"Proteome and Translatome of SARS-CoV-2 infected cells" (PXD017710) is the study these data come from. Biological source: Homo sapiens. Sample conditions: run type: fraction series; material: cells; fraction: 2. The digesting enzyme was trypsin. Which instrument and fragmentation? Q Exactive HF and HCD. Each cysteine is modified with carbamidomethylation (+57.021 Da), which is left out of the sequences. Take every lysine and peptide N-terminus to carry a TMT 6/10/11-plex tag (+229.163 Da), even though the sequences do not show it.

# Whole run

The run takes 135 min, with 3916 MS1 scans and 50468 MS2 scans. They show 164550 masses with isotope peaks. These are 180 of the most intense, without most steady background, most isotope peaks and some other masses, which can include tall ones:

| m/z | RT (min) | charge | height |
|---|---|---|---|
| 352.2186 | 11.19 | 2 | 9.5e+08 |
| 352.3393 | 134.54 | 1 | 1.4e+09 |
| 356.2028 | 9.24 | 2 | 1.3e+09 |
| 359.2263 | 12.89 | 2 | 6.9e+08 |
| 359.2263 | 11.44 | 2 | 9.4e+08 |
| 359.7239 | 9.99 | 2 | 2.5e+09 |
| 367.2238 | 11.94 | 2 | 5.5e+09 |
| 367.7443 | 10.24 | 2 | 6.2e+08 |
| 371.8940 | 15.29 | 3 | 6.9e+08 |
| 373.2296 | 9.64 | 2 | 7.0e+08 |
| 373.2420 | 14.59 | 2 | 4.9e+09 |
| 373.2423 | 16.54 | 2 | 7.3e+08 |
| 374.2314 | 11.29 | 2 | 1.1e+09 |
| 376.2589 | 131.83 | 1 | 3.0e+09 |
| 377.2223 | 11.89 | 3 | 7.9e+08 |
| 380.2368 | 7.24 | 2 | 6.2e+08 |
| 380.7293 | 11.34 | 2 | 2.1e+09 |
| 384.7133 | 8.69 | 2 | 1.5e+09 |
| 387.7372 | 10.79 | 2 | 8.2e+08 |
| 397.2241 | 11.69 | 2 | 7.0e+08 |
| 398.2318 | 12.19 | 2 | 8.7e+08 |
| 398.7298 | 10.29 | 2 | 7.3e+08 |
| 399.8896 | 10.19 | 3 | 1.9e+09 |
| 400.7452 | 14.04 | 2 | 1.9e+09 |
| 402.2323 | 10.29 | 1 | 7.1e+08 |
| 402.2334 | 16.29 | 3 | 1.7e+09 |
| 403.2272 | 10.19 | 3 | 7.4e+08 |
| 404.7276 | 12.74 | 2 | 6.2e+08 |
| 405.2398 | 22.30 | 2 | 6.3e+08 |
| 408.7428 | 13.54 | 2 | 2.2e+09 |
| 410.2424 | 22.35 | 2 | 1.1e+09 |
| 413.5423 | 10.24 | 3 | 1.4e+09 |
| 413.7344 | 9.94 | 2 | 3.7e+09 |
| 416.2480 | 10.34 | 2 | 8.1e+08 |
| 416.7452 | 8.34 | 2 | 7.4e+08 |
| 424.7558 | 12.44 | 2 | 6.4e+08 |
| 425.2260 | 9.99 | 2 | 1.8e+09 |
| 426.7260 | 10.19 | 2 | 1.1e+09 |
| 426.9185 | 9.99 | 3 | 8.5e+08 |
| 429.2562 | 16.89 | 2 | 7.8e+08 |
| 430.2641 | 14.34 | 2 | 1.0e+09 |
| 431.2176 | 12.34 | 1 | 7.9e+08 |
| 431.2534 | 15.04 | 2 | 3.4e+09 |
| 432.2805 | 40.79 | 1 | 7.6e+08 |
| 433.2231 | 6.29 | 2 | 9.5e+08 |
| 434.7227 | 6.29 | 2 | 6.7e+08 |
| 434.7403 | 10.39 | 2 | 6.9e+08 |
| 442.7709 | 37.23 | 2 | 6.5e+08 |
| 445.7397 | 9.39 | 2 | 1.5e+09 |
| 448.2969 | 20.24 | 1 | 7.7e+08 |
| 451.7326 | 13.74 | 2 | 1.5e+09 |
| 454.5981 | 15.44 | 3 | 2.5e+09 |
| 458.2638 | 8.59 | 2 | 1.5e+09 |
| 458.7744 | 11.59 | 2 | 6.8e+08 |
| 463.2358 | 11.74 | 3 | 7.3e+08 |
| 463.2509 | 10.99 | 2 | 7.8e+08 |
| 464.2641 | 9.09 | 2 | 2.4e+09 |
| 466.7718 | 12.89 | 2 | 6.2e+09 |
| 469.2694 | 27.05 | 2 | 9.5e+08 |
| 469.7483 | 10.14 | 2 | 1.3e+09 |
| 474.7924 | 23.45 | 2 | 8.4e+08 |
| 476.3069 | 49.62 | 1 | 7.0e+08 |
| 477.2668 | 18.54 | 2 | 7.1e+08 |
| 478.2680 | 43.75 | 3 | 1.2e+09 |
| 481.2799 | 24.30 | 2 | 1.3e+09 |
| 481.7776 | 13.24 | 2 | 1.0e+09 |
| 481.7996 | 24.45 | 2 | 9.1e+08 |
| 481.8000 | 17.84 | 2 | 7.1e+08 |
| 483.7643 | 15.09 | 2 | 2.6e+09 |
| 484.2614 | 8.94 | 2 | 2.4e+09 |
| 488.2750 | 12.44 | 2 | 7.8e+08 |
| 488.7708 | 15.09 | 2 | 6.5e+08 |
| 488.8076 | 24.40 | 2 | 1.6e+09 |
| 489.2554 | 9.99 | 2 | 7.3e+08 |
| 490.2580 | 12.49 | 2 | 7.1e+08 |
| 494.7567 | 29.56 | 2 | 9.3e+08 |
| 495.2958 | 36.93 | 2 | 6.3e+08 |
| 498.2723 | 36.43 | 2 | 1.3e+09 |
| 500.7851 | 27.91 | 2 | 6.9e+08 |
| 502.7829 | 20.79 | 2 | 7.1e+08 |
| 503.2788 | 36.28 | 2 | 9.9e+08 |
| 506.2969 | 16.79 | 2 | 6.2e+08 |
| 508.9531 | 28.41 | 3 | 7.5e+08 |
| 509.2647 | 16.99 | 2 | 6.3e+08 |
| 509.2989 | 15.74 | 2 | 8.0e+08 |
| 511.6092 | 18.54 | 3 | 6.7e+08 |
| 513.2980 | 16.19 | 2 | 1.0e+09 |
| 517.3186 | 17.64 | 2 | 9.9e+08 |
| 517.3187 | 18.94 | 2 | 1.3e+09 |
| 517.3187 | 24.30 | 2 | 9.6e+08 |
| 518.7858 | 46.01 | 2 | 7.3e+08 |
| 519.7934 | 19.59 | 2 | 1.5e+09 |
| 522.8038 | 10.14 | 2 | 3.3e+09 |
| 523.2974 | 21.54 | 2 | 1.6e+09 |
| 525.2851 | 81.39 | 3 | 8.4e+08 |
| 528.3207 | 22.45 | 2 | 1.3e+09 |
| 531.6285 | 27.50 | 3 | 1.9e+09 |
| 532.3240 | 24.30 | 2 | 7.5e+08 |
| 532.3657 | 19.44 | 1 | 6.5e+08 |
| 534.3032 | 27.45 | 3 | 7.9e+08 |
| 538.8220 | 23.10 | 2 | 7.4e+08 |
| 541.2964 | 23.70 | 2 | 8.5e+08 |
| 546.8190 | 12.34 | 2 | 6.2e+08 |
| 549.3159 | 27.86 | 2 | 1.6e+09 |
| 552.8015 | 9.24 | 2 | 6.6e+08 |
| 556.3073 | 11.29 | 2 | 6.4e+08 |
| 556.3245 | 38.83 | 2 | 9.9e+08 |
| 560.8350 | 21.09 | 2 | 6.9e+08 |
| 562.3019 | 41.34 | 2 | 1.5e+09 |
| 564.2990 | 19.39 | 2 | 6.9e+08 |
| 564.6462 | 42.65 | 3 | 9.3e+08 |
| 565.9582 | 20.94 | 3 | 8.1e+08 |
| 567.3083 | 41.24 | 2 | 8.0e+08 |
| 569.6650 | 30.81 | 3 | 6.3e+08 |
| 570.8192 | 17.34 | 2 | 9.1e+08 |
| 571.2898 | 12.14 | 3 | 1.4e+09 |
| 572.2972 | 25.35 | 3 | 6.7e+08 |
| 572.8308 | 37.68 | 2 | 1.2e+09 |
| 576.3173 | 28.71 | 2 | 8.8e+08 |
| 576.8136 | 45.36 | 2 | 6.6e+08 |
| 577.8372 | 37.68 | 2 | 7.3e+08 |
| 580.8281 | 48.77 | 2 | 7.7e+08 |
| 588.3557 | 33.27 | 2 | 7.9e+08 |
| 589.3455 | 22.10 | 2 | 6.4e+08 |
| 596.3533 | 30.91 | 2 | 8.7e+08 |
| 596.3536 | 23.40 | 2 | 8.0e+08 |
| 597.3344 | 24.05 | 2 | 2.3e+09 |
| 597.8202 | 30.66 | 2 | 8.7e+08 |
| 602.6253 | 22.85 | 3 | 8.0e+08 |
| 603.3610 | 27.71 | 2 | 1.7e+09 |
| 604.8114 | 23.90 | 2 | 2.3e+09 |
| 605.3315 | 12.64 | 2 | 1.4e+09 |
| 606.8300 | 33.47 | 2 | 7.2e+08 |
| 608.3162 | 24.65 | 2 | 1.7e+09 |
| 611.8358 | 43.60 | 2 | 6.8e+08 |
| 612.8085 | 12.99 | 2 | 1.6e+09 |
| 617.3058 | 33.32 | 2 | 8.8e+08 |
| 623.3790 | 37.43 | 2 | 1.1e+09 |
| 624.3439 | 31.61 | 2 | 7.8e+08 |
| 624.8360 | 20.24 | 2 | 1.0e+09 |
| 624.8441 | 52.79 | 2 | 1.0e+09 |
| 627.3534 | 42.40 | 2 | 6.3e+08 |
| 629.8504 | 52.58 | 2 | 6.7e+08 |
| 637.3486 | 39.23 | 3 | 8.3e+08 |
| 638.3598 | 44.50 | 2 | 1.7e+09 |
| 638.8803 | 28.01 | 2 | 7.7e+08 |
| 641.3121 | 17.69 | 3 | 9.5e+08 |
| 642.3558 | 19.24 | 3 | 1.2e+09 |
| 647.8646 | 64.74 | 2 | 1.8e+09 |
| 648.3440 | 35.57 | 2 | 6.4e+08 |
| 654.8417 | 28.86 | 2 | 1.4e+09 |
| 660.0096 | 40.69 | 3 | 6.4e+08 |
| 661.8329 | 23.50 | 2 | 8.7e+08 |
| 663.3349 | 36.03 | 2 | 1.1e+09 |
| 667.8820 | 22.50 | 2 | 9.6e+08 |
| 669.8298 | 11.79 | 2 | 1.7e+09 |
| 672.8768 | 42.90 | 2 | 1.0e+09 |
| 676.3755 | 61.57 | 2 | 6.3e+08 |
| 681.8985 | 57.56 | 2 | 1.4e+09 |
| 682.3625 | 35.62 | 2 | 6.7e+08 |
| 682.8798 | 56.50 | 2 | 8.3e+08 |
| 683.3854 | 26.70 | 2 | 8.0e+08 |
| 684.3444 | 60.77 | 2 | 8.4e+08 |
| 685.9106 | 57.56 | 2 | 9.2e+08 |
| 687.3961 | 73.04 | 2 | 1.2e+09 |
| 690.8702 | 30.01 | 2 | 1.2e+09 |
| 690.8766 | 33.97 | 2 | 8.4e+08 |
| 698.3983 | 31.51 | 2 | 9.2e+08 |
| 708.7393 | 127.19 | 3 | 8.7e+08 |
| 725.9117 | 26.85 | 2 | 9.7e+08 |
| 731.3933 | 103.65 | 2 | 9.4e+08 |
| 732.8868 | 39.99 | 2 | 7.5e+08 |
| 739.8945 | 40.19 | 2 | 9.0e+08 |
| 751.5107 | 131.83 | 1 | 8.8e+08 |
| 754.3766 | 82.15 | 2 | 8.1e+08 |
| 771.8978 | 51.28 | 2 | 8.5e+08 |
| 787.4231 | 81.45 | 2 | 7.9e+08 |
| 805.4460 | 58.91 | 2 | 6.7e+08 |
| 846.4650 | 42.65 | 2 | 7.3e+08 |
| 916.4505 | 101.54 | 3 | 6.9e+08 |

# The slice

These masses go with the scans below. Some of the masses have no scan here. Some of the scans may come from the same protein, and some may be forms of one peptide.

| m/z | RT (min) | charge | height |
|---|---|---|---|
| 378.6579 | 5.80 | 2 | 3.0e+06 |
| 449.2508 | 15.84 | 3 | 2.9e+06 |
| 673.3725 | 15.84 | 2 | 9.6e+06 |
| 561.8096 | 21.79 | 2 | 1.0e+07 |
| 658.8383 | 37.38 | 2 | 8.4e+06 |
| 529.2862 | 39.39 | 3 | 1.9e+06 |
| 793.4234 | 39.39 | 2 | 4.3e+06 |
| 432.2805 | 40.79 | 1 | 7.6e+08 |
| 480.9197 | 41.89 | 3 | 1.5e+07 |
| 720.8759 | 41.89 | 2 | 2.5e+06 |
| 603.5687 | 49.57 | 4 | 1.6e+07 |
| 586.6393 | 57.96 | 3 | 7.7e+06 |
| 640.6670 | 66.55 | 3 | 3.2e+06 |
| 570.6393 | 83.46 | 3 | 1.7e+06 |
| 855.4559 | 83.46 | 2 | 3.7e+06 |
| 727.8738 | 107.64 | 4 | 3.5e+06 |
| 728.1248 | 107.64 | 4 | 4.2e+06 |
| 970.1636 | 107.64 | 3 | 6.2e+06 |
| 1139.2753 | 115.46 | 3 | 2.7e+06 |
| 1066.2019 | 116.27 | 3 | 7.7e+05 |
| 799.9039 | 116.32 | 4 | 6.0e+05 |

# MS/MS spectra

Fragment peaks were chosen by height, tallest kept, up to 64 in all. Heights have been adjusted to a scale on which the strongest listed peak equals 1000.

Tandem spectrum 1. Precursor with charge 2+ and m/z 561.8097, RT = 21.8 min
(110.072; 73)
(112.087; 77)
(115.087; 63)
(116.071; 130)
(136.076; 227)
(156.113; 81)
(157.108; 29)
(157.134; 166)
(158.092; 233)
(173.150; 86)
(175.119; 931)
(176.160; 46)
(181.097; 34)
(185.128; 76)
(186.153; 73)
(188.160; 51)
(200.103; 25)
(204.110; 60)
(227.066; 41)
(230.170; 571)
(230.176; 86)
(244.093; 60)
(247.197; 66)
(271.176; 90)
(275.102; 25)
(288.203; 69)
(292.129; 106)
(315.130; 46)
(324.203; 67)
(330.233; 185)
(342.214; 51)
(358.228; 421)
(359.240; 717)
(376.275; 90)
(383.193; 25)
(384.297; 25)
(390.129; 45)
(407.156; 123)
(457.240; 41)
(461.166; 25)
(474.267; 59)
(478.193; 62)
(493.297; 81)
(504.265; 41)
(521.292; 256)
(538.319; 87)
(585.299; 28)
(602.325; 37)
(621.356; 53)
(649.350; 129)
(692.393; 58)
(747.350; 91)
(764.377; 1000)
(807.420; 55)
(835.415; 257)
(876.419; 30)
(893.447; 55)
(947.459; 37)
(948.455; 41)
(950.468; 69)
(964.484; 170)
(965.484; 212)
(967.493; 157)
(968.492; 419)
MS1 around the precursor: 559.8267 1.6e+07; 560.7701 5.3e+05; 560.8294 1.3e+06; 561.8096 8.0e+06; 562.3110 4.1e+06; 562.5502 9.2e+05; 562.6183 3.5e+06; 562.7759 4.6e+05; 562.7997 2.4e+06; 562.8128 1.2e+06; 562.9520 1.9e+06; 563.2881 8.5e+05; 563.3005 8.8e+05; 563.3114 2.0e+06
Match: QYQDAIR
Chance of being right: 0.99
Alternatives: nothing close
Protein: Coiled-coil and C2 domain-containing protein 1A (CC2D1A, Q6P1N0) (or a close relative)
Identified fragments:
  764.377 b4
  175.119 y1
  359.240 y3
  230.170 intact tag
  358.228 b1
  835.415 b5
  521.292 b2
  158.092 y1-NH3
  136.076 imm Y
  330.233 a1
  157.134 int. AI-CO
  649.350 b3
  407.156 int. YQD
  292.129 int. YQ
  747.350 b4-NH3
  271.176 y2-NH3
  493.297 a2
  112.087 imm R-NH3
  185.128 int. AI
  288.203 y2
  478.193 int. YQDA
  244.093 int. QD
  474.267 y4
  807.420 a5
  621.356 a3
  342.214 y3-NH3
  315.130 int. QDA
  504.265 b2-NH3
  457.240 y4-NH3
  602.325 y5
  157.108 y1-H2O
  585.299 y5-NH3

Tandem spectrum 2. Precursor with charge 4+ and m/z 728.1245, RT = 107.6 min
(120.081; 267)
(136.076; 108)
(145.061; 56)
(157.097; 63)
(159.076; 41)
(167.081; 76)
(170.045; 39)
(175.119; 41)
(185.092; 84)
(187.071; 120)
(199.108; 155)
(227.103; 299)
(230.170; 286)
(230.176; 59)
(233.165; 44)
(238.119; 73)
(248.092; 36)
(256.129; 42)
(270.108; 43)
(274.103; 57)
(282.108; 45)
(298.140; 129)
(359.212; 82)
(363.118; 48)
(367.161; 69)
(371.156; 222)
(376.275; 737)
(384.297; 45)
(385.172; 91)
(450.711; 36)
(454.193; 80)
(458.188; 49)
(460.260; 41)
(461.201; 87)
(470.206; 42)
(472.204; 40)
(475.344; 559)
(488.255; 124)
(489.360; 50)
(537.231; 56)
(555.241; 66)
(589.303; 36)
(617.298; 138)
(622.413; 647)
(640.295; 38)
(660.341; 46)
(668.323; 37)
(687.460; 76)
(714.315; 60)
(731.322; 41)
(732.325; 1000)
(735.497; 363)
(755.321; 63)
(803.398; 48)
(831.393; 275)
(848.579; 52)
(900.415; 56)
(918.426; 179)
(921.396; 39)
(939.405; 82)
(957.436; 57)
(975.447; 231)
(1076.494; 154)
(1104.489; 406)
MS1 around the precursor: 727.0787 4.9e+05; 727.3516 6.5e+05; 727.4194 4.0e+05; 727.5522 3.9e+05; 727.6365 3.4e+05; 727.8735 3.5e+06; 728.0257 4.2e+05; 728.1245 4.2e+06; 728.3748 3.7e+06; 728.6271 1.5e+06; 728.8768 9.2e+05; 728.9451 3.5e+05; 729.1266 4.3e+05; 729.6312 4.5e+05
Match: EEEDVSGEPEASPSADTTILFVK selected as M+1
Chance of being right: 0.99
Alternatives: nothing close
Protein: Translocon-associated protein subunit alpha (SSR1, P43307)
Identified fragments:
  732.325 b4
  376.275 y1
  622.413 y3
  475.344 y2
  1104.489 b8
  735.497 y4
  227.103 int. EP
  230.170 intact tag
  831.393 b5
  120.081 imm F
  975.447 b7
  371.156 int. SGEP
  918.426 b6
  199.108 int. EP-CO
  1076.494 a8
  617.298 b3
  298.140 int. PEA
  488.255 b2
  187.071 int. GE
  385.172 int. PEAS
  185.092 int. SP
  359.212 b1
  167.081 int. SP-H2O
  238.119 int. ASP-H2O
  157.097 int. SP-CO
  714.315 b4-H2O
  957.436 b7-H2O
  274.103 int. SGE
  900.415 b6-H2O
  145.061 int. SG
  848.579 y5
  803.398 a5
  256.129 int. ASP
  159.076 int. AS
  460.260 a2
  472.204 int. PSADT
  589.303 a3

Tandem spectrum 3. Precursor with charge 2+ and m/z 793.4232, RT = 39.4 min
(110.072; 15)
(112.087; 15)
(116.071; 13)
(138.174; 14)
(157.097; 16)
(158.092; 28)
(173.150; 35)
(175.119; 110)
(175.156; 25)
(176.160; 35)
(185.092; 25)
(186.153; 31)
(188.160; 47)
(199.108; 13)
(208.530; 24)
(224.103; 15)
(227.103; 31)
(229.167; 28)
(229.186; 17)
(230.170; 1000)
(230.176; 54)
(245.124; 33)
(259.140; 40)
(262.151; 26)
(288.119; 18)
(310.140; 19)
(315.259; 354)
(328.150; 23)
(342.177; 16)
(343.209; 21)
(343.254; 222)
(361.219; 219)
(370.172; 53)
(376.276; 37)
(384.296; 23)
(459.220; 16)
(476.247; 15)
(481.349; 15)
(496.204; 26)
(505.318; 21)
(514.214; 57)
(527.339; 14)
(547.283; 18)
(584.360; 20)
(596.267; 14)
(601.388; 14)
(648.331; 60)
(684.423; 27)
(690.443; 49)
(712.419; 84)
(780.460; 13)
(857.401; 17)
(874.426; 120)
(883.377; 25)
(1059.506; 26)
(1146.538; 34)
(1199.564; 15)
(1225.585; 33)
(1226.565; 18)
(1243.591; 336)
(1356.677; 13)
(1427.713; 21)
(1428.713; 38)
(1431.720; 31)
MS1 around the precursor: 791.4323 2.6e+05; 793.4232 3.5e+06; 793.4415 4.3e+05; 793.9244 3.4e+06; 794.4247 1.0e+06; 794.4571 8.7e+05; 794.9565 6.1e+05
Match: IPSGQPETADVSR
Chance of being right: 0.99
Alternatives: nothing close
Protein: Exopolyphosphatase PRUNE1 (PRUNE1, Q86TP1)
Identified fragments:
  230.170 intact tag
  315.259 a1
  1243.591 y12
  343.254 b1
  361.219 y3
  874.426 y8
  175.119 y1
  712.419 b5
  648.331 y6
  514.214 int. PETAD
  370.172 int. PSGQ
  1146.538 y11
  1225.585 y12-H2O
  245.124 y2-NH3
  227.103 int. PE
  158.092 y1-NH3
  684.423 a5
  262.151 y2
  1059.506 y10
  185.092 int. PS
  328.150 int. PET
  343.209 y3-H2O
  584.360 b4
  310.140 int. PET-H2O
  547.283 y5
  288.119 int. TAD
  1226.565 y12-NH3
  857.401 y8-NH3
  157.097 int. PS-CO
  459.220 y4-NH3
  476.247 y4
  112.087 imm R-NH3
  596.267 int. PSGQPE
  527.339 b3
  199.108 int. PE-CO

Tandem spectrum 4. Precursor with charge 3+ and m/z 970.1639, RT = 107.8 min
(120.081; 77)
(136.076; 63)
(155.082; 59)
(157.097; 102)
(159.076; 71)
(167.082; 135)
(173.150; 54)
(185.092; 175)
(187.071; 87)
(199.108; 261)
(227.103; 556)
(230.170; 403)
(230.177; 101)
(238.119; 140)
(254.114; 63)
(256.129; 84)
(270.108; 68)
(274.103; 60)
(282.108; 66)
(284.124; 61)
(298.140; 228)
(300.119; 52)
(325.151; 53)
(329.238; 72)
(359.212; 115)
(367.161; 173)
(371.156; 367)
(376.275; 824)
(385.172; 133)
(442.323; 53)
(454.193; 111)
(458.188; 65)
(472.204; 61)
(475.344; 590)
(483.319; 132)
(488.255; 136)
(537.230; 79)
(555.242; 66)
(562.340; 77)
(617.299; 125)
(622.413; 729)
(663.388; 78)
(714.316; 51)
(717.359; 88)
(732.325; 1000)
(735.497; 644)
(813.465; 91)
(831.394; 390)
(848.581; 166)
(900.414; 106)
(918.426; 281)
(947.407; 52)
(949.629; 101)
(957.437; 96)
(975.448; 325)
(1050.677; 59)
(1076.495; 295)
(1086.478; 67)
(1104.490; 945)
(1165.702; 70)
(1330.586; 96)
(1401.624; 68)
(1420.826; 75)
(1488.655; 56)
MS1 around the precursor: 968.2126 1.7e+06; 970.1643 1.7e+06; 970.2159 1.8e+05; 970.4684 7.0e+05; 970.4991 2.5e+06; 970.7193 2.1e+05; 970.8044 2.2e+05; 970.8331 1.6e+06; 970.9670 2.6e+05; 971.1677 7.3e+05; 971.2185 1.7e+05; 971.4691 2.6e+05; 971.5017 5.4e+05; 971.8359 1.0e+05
Match: EEEDVSGEPEASPSADTTILFVK
Chance of being right: 0.99
Alternatives: nothing close
Protein: Translocon-associated protein subunit alpha (SSR1, P43307)
Identified fragments:
  732.325 b4
  1104.490 b8
  376.275 y1
  622.413 y3
  735.497 y4
  475.344 y2
  227.103 int. EP
  230.170 intact tag
  831.394 b5
  371.156 int. SGEP
  975.448 b7
  1076.495 a8
  918.426 b6
  199.108 int. EP-CO
  298.140 int. PEA
  185.092 int. SP
  848.581 y5
  238.119 int. ASP-H2O
  488.255 b2
  167.082 int. SP-H2O
  385.172 int. PEAS
  617.299 b3
  359.212 b1
  900.414 b6-H2O
  157.097 int. SP-CO
  949.629 y6
  1330.586 b10
  957.437 b7-H2O
  187.071 int. GE
  256.129 int. ASP
  120.081 imm F
  1420.826 y11
  159.076 int. AS
  1165.702 y8
  1401.624 b11
  1086.478 b8-H2O
  472.204 int. PSADT
  284.124 int. GEP
  274.103 int. SGE
  1050.677 y7
  1488.655 b12
  714.316 b4-H2O

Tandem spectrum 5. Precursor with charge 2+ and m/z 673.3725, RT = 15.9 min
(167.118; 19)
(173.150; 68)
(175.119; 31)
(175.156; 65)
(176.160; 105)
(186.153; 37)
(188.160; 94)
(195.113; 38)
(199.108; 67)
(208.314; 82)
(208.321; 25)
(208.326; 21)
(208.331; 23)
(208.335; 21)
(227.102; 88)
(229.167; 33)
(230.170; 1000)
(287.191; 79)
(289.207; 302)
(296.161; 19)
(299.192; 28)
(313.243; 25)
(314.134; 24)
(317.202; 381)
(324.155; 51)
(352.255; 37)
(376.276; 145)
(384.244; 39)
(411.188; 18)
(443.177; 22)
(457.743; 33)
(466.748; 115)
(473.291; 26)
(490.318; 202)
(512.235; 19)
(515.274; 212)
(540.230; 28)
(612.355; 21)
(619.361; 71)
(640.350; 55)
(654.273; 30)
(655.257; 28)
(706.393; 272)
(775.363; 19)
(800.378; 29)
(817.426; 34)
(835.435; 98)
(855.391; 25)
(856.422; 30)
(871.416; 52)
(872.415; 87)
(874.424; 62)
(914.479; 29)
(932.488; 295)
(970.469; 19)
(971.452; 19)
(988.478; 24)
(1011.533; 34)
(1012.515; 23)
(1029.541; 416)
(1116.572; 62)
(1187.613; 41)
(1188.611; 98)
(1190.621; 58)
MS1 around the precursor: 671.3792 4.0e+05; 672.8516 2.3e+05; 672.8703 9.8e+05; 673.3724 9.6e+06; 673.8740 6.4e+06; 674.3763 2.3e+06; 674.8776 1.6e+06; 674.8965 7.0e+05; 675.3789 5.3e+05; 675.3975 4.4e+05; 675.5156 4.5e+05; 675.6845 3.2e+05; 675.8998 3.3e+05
Match: SPPESENK
Chance of being right: 0.99
Alternatives: nothing close
Protein: Squalene monooxygenase (SQLE, Q14534)
Identified fragments:
  230.170 intact tag
  1029.541 y7
  317.202 b1
  289.207 a1
  932.488 y6
  706.393 y4
  515.274 y7++
  490.318 y2
  376.276 y1
  466.748 y6++
  835.435 y5
  227.102 int. PE
  619.361 y3
  199.108 int. PE-CO
  640.350 b4
  324.155 int. PPE
  195.113 int. PP
  817.426 y5-H2O
  1011.533 y7-H2O
  457.743 y6-H2O++
  856.422 b6
  654.273 int. PPESEN
  914.479 y6-H2O
  540.230 int. PPESE
  473.291 y2-NH3
  314.134 int. PES
  1012.515 y7-NH3
  443.177 int. PESE
  612.355 a4
  970.469 b7
  167.118 int. PP-CO
  411.188 int. PPES

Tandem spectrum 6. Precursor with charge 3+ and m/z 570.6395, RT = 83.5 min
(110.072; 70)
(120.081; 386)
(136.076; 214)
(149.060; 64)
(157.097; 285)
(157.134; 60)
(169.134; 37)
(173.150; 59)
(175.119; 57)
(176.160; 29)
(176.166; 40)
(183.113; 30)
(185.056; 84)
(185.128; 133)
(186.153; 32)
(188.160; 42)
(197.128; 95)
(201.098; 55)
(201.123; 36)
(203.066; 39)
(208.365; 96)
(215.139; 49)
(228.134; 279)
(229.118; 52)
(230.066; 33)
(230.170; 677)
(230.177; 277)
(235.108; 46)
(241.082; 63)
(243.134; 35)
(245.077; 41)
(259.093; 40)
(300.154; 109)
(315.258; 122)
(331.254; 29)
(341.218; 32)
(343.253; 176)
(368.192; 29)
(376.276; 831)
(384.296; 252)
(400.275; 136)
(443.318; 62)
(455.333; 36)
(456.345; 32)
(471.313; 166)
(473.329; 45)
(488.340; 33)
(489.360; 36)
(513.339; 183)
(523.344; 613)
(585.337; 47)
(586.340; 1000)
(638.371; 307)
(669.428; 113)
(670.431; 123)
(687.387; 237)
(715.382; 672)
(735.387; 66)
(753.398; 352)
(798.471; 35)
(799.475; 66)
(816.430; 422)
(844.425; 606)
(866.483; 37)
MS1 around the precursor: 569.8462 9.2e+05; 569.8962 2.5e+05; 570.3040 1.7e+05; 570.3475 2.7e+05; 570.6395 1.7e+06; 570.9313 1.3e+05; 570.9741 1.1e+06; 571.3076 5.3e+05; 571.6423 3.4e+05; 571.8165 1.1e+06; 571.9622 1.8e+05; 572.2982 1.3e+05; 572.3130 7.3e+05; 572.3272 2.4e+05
Match: IGADEEIDDFK
Chance of being right: 0.99
Alternatives: nothing close
Protein: Peptidyl-prolyl cis-trans isomerase-like 4 (PPIL4, Q8WUA2)
Identified fragments:
  586.340 b4
  376.276 y1
  230.170 intact tag
  715.382 b5
  523.344 y2
  844.425 b6
  816.430 a6
  120.081 imm F
  753.398 y4
  638.371 y3
  687.387 a5
  343.253 b1
  471.313 b3
  400.275 b2
  315.258 a1
  735.387 y4-H2O
  241.082 int. EE-H2O
  443.318 a3
  229.118 int. ID
  215.139 int. EI-CO
  245.077 int. DE
  259.093 int. EE
  866.483 y5
  201.123 int. ID-CO
  243.134 int. EI

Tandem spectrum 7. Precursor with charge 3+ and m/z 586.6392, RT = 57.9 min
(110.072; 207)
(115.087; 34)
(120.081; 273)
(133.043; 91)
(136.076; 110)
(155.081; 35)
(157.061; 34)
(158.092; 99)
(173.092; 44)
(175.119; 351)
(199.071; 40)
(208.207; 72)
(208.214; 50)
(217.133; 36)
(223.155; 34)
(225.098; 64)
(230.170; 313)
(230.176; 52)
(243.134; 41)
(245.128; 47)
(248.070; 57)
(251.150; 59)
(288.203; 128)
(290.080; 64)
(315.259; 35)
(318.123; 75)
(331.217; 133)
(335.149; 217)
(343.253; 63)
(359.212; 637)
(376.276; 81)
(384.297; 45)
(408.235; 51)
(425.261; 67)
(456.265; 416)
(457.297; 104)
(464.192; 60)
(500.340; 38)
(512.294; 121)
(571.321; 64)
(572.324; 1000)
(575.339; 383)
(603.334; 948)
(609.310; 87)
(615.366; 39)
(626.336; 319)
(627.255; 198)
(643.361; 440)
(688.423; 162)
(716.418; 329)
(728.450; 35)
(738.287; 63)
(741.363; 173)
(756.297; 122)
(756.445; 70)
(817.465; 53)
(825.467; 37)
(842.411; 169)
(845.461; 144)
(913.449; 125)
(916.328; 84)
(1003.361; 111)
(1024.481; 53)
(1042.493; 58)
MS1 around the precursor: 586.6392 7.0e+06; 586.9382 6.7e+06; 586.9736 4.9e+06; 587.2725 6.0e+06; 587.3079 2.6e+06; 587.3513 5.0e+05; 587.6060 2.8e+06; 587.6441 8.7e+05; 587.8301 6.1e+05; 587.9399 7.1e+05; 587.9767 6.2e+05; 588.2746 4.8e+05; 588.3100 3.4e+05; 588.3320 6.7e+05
Match: EPFLEATDNSHLR
Chance of being right: 0.99
Alternatives: nothing close
Protein: Squalene monooxygenase (SQLE, Q14534)
Identified fragments:
  603.334 b3
  359.212 b1
  456.265 b2
  575.339 a3
  175.119 y1
  716.418 b4
  626.336 y5
  230.170 intact tag
  120.081 imm F
  110.072 imm H
  741.363 y6
  842.411 y7
  688.423 a4
  845.461 b5
  331.217 a1
  288.203 y2
  913.449 y8
  512.294 y4
  158.092 y1-NH3
  609.310 y5-NH3
  425.261 y3
  225.098 int. SH
  251.150 int. HL
  1042.493 y9
  1024.481 y9-H2O
  817.465 a5
  408.235 y3-NH3
  245.128 int. PF
  173.092 int. AT
  243.134 int. LE
  217.133 int. PF-CO
  155.081 int. AT-H2O
  223.155 int. HL-CO
Probably co-isolated: INDALSCEYECR [z=3] - y2 335.149, b2 457.297, y3 464.192, b3 572.324, y4 627.255, b4 643.361, y5 756.297, b5 756.445, y6 916.328, y7 1003.361

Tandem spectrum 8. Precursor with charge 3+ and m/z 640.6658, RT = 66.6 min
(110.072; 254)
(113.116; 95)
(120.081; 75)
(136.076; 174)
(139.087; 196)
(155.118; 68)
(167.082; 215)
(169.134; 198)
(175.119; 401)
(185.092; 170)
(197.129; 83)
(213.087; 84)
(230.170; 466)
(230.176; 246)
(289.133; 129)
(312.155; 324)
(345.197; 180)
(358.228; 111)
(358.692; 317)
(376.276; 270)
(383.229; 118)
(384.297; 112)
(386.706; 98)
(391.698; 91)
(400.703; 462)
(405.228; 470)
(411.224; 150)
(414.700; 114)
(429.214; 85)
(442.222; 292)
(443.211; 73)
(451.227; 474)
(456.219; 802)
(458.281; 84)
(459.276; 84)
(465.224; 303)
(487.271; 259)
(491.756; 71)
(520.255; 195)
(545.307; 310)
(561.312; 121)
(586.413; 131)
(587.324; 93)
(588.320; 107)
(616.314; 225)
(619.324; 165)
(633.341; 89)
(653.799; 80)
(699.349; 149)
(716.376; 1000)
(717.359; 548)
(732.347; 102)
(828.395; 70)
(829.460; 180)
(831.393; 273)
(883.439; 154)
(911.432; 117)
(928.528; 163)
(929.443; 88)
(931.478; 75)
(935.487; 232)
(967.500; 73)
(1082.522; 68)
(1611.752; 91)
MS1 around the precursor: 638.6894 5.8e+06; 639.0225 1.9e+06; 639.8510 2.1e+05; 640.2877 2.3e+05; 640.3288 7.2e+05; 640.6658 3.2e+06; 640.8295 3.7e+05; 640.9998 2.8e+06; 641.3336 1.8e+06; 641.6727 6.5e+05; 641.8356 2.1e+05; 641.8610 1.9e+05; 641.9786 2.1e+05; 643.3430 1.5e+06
Match: unknown

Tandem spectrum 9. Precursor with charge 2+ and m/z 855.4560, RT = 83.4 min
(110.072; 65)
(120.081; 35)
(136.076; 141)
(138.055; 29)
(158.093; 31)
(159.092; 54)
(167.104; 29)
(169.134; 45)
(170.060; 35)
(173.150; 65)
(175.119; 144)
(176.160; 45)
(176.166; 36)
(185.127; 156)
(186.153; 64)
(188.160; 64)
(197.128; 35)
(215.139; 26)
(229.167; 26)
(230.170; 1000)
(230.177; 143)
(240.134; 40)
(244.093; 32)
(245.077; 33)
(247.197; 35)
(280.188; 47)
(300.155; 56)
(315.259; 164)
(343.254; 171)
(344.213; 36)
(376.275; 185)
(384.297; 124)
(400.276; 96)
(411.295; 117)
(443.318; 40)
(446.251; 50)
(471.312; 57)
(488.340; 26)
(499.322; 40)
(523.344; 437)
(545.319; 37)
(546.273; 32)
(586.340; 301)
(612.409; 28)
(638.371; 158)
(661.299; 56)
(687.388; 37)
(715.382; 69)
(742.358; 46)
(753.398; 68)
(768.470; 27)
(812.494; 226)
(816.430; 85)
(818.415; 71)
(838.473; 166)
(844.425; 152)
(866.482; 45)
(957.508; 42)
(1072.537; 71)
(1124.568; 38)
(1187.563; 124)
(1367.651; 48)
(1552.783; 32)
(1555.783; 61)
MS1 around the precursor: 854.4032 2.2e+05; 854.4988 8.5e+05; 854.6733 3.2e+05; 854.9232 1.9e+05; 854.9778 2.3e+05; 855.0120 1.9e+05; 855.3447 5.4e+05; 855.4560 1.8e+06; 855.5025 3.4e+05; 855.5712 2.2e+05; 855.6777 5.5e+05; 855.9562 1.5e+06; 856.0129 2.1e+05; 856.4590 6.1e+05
The same neutral mass as scan 6, at another charge and at about the same time. Recurring here: scan 6's b4, b5, b6, y1, y2, y3, y4 and y5.
Match: IGADEEIDDFK
Chance of being right: 0.99
Alternatives: nothing close
Protein: Peptidyl-prolyl cis-trans isomerase-like 4 (PPIL4, Q8WUA2)
Identified fragments:
  230.170 intact tag
  523.344 y2
  586.340 b4
  376.275 y1
  343.254 b1
  315.259 a1
  638.371 y3
  844.425 b6
  1187.563 b9
  400.276 b2
  816.430 a6
  1072.537 b8
  715.382 b5
  753.398 y4
  471.312 b3
  1367.651 y10
  866.482 y5
  957.508 b7
  443.318 a3
  1124.568 y7
  687.388 a5
  120.081 imm F
  244.093 int. GAD

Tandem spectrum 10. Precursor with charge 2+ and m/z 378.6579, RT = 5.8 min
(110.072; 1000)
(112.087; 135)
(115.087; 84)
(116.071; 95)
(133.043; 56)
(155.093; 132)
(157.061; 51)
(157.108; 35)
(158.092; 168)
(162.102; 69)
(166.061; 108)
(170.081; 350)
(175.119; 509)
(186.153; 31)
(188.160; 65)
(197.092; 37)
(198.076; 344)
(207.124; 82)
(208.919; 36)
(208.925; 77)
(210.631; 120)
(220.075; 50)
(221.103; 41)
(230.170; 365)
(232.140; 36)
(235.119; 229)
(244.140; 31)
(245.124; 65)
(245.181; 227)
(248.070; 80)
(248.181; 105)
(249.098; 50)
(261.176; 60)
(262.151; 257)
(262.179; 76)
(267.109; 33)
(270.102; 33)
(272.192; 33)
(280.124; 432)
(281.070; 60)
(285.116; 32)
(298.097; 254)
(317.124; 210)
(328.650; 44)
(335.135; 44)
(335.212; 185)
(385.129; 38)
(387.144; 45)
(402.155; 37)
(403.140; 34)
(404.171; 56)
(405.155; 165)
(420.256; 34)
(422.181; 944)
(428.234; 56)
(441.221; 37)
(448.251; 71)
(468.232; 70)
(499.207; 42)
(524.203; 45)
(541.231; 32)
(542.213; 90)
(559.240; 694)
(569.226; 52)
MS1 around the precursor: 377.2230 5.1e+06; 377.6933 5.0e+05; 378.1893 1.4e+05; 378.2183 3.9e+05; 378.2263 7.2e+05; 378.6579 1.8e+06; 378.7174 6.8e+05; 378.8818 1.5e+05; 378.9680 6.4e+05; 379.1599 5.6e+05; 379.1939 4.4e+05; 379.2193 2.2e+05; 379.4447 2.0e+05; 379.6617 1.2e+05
Match: not identified

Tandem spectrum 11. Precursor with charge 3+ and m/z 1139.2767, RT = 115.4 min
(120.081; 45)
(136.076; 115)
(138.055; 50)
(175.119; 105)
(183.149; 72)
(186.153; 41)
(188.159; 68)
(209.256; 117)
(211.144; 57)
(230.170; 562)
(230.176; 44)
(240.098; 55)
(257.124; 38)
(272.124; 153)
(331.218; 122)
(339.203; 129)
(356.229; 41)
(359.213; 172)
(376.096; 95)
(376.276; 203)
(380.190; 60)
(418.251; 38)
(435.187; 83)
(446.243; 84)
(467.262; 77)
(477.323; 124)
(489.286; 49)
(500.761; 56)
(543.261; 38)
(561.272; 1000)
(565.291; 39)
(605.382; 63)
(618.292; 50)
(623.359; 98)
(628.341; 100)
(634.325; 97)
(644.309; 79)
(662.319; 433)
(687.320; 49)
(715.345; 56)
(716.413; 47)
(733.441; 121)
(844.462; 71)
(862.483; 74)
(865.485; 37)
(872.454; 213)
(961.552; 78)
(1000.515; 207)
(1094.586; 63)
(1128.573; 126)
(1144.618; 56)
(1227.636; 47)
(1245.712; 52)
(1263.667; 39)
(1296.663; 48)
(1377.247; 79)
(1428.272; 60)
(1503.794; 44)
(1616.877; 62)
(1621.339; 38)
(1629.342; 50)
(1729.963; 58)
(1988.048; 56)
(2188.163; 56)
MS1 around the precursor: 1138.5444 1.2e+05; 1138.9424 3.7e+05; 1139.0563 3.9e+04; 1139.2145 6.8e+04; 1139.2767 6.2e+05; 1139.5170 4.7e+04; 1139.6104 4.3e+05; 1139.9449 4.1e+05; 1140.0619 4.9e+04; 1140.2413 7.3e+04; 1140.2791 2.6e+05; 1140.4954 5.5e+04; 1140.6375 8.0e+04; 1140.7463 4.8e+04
Match: ESDTPLQQVSIEEILEEQRVEQQTK selected as M+1
Chance of being right: 0.99
Alternatives: nothing close
Protein: U6 snRNA-associated Sm-like protein LSm1 (LSM1, O15116)
Identified fragments:
  561.272 b3
  230.170 intact tag
  662.319 b4
  872.454 b6
  1000.515 b7
  376.276 y1
  359.213 b1
  339.203 int. PLQ
  1128.573 b8
  477.323 y2
  331.218 a1
  733.441 y4
  623.359 y8++
  634.325 a4
  446.243 b2
  644.309 b4-H2O
  1377.247 y21++
  961.552 y6
  467.262 int. PLQQ
  862.483 y5
  183.149 int. PL-CO
  844.462 a6
  605.382 y3
  1094.586 y16++
  1616.877 y11
  1729.963 y12
  211.144 int. PL
  1988.048 y14
  2188.163 y16
  1245.712 y8
  1296.663 b10-H2O
  1227.636 b9
  716.413 y4-NH3
  1503.794 y10
  1263.667 y19-NH3++
  543.261 b3-H2O
  418.251 a2
  257.124 int. QQ
  865.485 y12++

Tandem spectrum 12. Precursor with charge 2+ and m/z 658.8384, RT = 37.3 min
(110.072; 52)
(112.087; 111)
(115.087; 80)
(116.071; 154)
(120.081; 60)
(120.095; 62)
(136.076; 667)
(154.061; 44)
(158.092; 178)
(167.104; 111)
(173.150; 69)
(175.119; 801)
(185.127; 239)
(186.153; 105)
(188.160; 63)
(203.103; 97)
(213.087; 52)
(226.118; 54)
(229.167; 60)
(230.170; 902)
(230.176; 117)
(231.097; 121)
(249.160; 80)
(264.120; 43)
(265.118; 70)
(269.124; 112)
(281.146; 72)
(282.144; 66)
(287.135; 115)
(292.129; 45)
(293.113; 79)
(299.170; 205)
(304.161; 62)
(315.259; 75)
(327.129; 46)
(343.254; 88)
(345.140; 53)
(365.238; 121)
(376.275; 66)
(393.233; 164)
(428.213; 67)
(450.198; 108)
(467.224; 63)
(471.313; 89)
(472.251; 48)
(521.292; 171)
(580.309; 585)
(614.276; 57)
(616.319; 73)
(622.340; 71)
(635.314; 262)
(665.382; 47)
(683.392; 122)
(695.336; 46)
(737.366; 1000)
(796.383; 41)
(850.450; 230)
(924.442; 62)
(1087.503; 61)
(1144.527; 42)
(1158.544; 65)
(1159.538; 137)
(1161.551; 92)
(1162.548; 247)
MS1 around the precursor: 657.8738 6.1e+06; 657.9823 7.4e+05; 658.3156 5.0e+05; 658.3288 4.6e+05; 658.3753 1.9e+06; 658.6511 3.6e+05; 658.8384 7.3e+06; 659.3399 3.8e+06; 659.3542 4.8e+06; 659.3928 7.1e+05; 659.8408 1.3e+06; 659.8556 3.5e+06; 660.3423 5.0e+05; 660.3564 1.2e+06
Match: YQTDLYER
Chance of being right: 0.99
Alternatives: nothing close
Protein: Peptidyl-prolyl cis-trans isomerase-like 4 (PPIL4, Q8WUA2)
Identified fragments:
  737.366 b4
  230.170 intact tag
  175.119 y1
  136.076 imm Y
  580.309 y4
  850.450 b5
  158.092 y1-NH3
  521.292 b2
  393.233 b1
  365.238 a1
  287.135 y2-NH3
  112.087 imm R-NH3
  450.198 y3-NH3
  293.113 int. YE
  622.340 b3
  265.118 int. YE-CO
  282.144 y4-NH3++
  467.224 y3
  924.442 y7
  304.161 y2
  345.140 int. QTD
  695.336 y5
  327.129 int. QTD-H2O
  796.383 y6

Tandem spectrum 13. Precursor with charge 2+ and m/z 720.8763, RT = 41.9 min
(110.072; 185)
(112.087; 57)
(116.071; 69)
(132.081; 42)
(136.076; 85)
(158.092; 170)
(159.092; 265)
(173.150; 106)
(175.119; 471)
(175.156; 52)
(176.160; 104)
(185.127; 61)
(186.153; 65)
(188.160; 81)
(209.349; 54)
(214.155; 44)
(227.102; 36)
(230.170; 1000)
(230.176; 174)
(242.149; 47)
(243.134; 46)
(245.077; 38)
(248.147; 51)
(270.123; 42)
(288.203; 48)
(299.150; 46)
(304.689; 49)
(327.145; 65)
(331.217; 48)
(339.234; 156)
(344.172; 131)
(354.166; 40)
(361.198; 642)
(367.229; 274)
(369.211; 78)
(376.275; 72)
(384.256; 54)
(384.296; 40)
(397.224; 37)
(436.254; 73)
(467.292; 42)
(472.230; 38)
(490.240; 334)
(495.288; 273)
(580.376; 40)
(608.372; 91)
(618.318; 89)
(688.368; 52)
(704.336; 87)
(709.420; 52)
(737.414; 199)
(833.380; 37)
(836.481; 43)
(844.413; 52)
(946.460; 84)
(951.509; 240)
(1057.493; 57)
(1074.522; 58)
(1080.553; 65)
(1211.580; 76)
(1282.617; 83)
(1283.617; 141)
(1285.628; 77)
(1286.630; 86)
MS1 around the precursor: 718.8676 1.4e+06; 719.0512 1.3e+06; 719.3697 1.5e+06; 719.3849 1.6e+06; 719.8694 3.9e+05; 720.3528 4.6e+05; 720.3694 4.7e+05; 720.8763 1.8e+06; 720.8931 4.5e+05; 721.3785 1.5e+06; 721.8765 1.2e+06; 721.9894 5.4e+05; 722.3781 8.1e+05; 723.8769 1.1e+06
Match: HQLEVDEWR
Chance of being right: 0.99
Alternatives: nothing close
Protein: RUS family member 1 (RUSF1, Q96GQ5)
Identified fragments:
  230.170 intact tag
  361.198 y2
  175.119 y1
  490.240 y3
  367.229 b1
  495.288 b2
  159.092 imm W
  951.509 b6
  737.414 b4
  110.072 imm H
  158.092 y1-NH3
  339.234 a1
  344.172 y2-NH3
  608.372 b3
  704.336 y5
  946.460 y7
  369.211 b4++
  1080.553 b7
  1074.522 y8
  112.087 imm R-NH3
  1057.493 y8-NH3
  709.420 a4
  242.149 int. QL
  243.134 int. LE
  214.155 int. QL-CO
  836.481 b5
  467.292 a2
  580.376 a3
  472.230 y3-H2O
  245.077 int. DE
  833.380 y6

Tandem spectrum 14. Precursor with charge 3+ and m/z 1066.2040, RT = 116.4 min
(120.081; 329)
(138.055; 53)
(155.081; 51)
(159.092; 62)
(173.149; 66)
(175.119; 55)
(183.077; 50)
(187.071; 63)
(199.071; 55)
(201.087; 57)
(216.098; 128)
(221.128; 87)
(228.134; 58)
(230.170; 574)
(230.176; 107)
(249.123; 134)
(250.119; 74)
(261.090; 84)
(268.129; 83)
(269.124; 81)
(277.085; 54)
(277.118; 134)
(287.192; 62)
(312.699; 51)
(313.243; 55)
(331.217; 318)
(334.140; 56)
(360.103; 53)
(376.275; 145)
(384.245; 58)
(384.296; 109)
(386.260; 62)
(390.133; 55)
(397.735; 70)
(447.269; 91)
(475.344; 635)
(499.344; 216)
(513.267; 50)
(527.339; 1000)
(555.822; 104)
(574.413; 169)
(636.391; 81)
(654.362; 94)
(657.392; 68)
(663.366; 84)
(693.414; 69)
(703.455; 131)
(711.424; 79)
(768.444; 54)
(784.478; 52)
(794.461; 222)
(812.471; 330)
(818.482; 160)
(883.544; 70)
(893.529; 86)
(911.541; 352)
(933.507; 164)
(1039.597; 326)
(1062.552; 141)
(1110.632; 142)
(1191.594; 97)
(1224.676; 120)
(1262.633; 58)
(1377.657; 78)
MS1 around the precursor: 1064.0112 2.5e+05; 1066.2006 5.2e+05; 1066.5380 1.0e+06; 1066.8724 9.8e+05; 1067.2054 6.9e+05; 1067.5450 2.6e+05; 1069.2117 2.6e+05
Match: TPVPSTVQANTFEFADAEEDDEVKV
Chance of being right: 0.99
Alternatives: nothing close
Protein: Cdc42 effector protein 1 (CDC42EP1, Q00587)
Identified fragments:
  527.339 b3
  475.344 y2
  230.170 intact tag
  911.541 b7
  812.471 b6
  120.081 imm F
  1039.597 b8
  331.217 b1
  794.461 b6-H2O
  499.344 a3
  574.413 y3
  933.507 y6
  818.482 y5
  1110.632 b9
  1062.552 y7
  249.123 int. TF
  277.118 int. FE
  703.455 y4
  216.098 int. NT
  1224.676 b10
  1191.594 y8
  221.128 int. TF-CO
  893.529 b7-H2O
  711.424 b5
  1377.657 y10
  883.544 a7
  693.414 b5-H2O
  187.071 int. AD
  228.134 int. VQ
  1262.633 y9
  201.087 int. AE
  334.140 int. FAD
  360.103 int. EDD
  784.478 a6
  183.077 int. AE-H2O
  513.267 int. PSTVQ

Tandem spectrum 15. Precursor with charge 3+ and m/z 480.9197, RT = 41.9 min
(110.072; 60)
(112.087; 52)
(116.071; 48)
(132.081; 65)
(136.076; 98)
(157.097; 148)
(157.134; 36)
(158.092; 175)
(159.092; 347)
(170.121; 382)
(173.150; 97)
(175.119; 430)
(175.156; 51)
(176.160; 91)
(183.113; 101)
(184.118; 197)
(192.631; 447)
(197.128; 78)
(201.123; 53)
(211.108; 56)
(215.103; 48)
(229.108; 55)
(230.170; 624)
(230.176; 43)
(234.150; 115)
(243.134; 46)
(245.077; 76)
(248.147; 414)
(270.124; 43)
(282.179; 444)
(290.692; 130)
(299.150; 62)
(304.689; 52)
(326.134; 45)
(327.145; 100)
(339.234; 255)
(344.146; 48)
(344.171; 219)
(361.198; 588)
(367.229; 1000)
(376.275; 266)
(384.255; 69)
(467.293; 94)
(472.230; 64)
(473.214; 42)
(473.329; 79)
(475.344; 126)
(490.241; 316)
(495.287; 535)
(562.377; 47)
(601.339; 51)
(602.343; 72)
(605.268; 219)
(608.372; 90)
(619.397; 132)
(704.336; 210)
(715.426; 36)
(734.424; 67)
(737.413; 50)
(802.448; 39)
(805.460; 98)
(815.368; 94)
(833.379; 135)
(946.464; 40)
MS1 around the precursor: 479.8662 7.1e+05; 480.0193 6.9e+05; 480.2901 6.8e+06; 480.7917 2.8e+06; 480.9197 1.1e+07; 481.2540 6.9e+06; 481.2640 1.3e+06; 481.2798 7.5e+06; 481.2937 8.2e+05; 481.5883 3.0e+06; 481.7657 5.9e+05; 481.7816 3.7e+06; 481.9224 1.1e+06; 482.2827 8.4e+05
The same neutral mass as scan 13, in a different charge state and at about the same time. Shared peaks include scan 13's b3, b4, y1, y2, y3, y5, y6 and y7.
Match: HQLEVDEWR
Chance of being right: 0.99
Alternatives: nothing close
Protein: RUS family member 1 (RUSF1, Q96GQ5)
Identified fragments:
  367.229 b1
  230.170 intact tag
  361.198 y2
  495.287 b2
  175.119 y1
  248.147 b2++
  159.092 imm W
  490.241 y3
  339.234 a1
  344.171 y2-NH3
  605.268 y4
  704.336 y5
  184.118 b1++
  158.092 y1-NH3
  833.379 y6
  815.368 y6-H2O
  467.293 a2
  608.372 b3
  245.077 int. DE
  472.230 y3-H2O
  110.072 imm H
  304.689 b3++
  112.087 imm R-NH3
  737.413 b4
  344.146 int. EVD
  215.103 int. VD
  243.134 int. LE
  326.134 int. EVD-H2O
  473.214 y3-NH3
  946.464 y7

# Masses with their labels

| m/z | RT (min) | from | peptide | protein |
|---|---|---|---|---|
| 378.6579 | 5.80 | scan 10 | unknown | - |
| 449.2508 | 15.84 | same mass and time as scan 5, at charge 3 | SPPESENK | SQLE |
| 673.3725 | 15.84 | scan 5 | SPPESENK | SQLE |
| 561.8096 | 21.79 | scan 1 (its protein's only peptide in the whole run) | QYQDAIR | CC2D1A (or a close relative) (rests on one peptide) |
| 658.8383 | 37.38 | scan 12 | YQTDLYER | PPIL4 |
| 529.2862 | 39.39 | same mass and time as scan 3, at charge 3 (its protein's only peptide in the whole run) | IPSGQPETADVSR | PRUNE1 (rests on one peptide) |
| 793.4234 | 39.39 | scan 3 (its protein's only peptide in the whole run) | IPSGQPETADVSR | PRUNE1 (rests on one peptide) |
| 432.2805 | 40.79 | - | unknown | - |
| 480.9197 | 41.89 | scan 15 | HQLEVDEWR | RUSF1 |
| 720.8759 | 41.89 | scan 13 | HQLEVDEWR | RUSF1 |
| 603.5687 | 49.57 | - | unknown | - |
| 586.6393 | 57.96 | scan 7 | EPFLEATDNSHLR | SQLE |
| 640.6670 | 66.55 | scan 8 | unknown | - |
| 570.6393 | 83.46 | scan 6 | IGADEEIDDFK | PPIL4 |
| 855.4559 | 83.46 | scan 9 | IGADEEIDDFK | PPIL4 |
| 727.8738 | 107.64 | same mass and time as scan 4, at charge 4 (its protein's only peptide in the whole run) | EEEDVSGEPEASPSADTTILFVK | SSR1 (rests on one peptide) |
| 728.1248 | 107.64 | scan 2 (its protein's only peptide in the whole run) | EEEDVSGEPEASPSADTTILFVK selected as M+1 | SSR1 (rests on one peptide) |
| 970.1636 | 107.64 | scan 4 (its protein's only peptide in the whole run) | EEEDVSGEPEASPSADTTILFVK | SSR1 (rests on one peptide) |
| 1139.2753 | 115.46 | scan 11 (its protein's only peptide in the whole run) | ESDTPLQQVSIEEILEEQRVEQQTK selected as M+1 | LSM1 (rests on one peptide) |
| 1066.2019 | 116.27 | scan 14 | TPVPSTVQANTFEFADAEEDDEVKV | CDC42EP1 |
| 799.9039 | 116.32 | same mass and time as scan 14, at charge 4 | TPVPSTVQANTFEFADAEEDDEVKV | CDC42EP1 |

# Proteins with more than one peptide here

- Scans 5 and 7: 2 peptides of Squalene monooxygenase (SQLE, Q14534). These scans cover residues 83-90 and 374-386 of its 574 residues.
- Scans 6, 9 and 12: 2 peptides of Peptidyl-prolyl cis-trans isomerase-like 4 (PPIL4, Q8WUA2). These scans cover residues 191-201 and 461-468 of its 492 residues.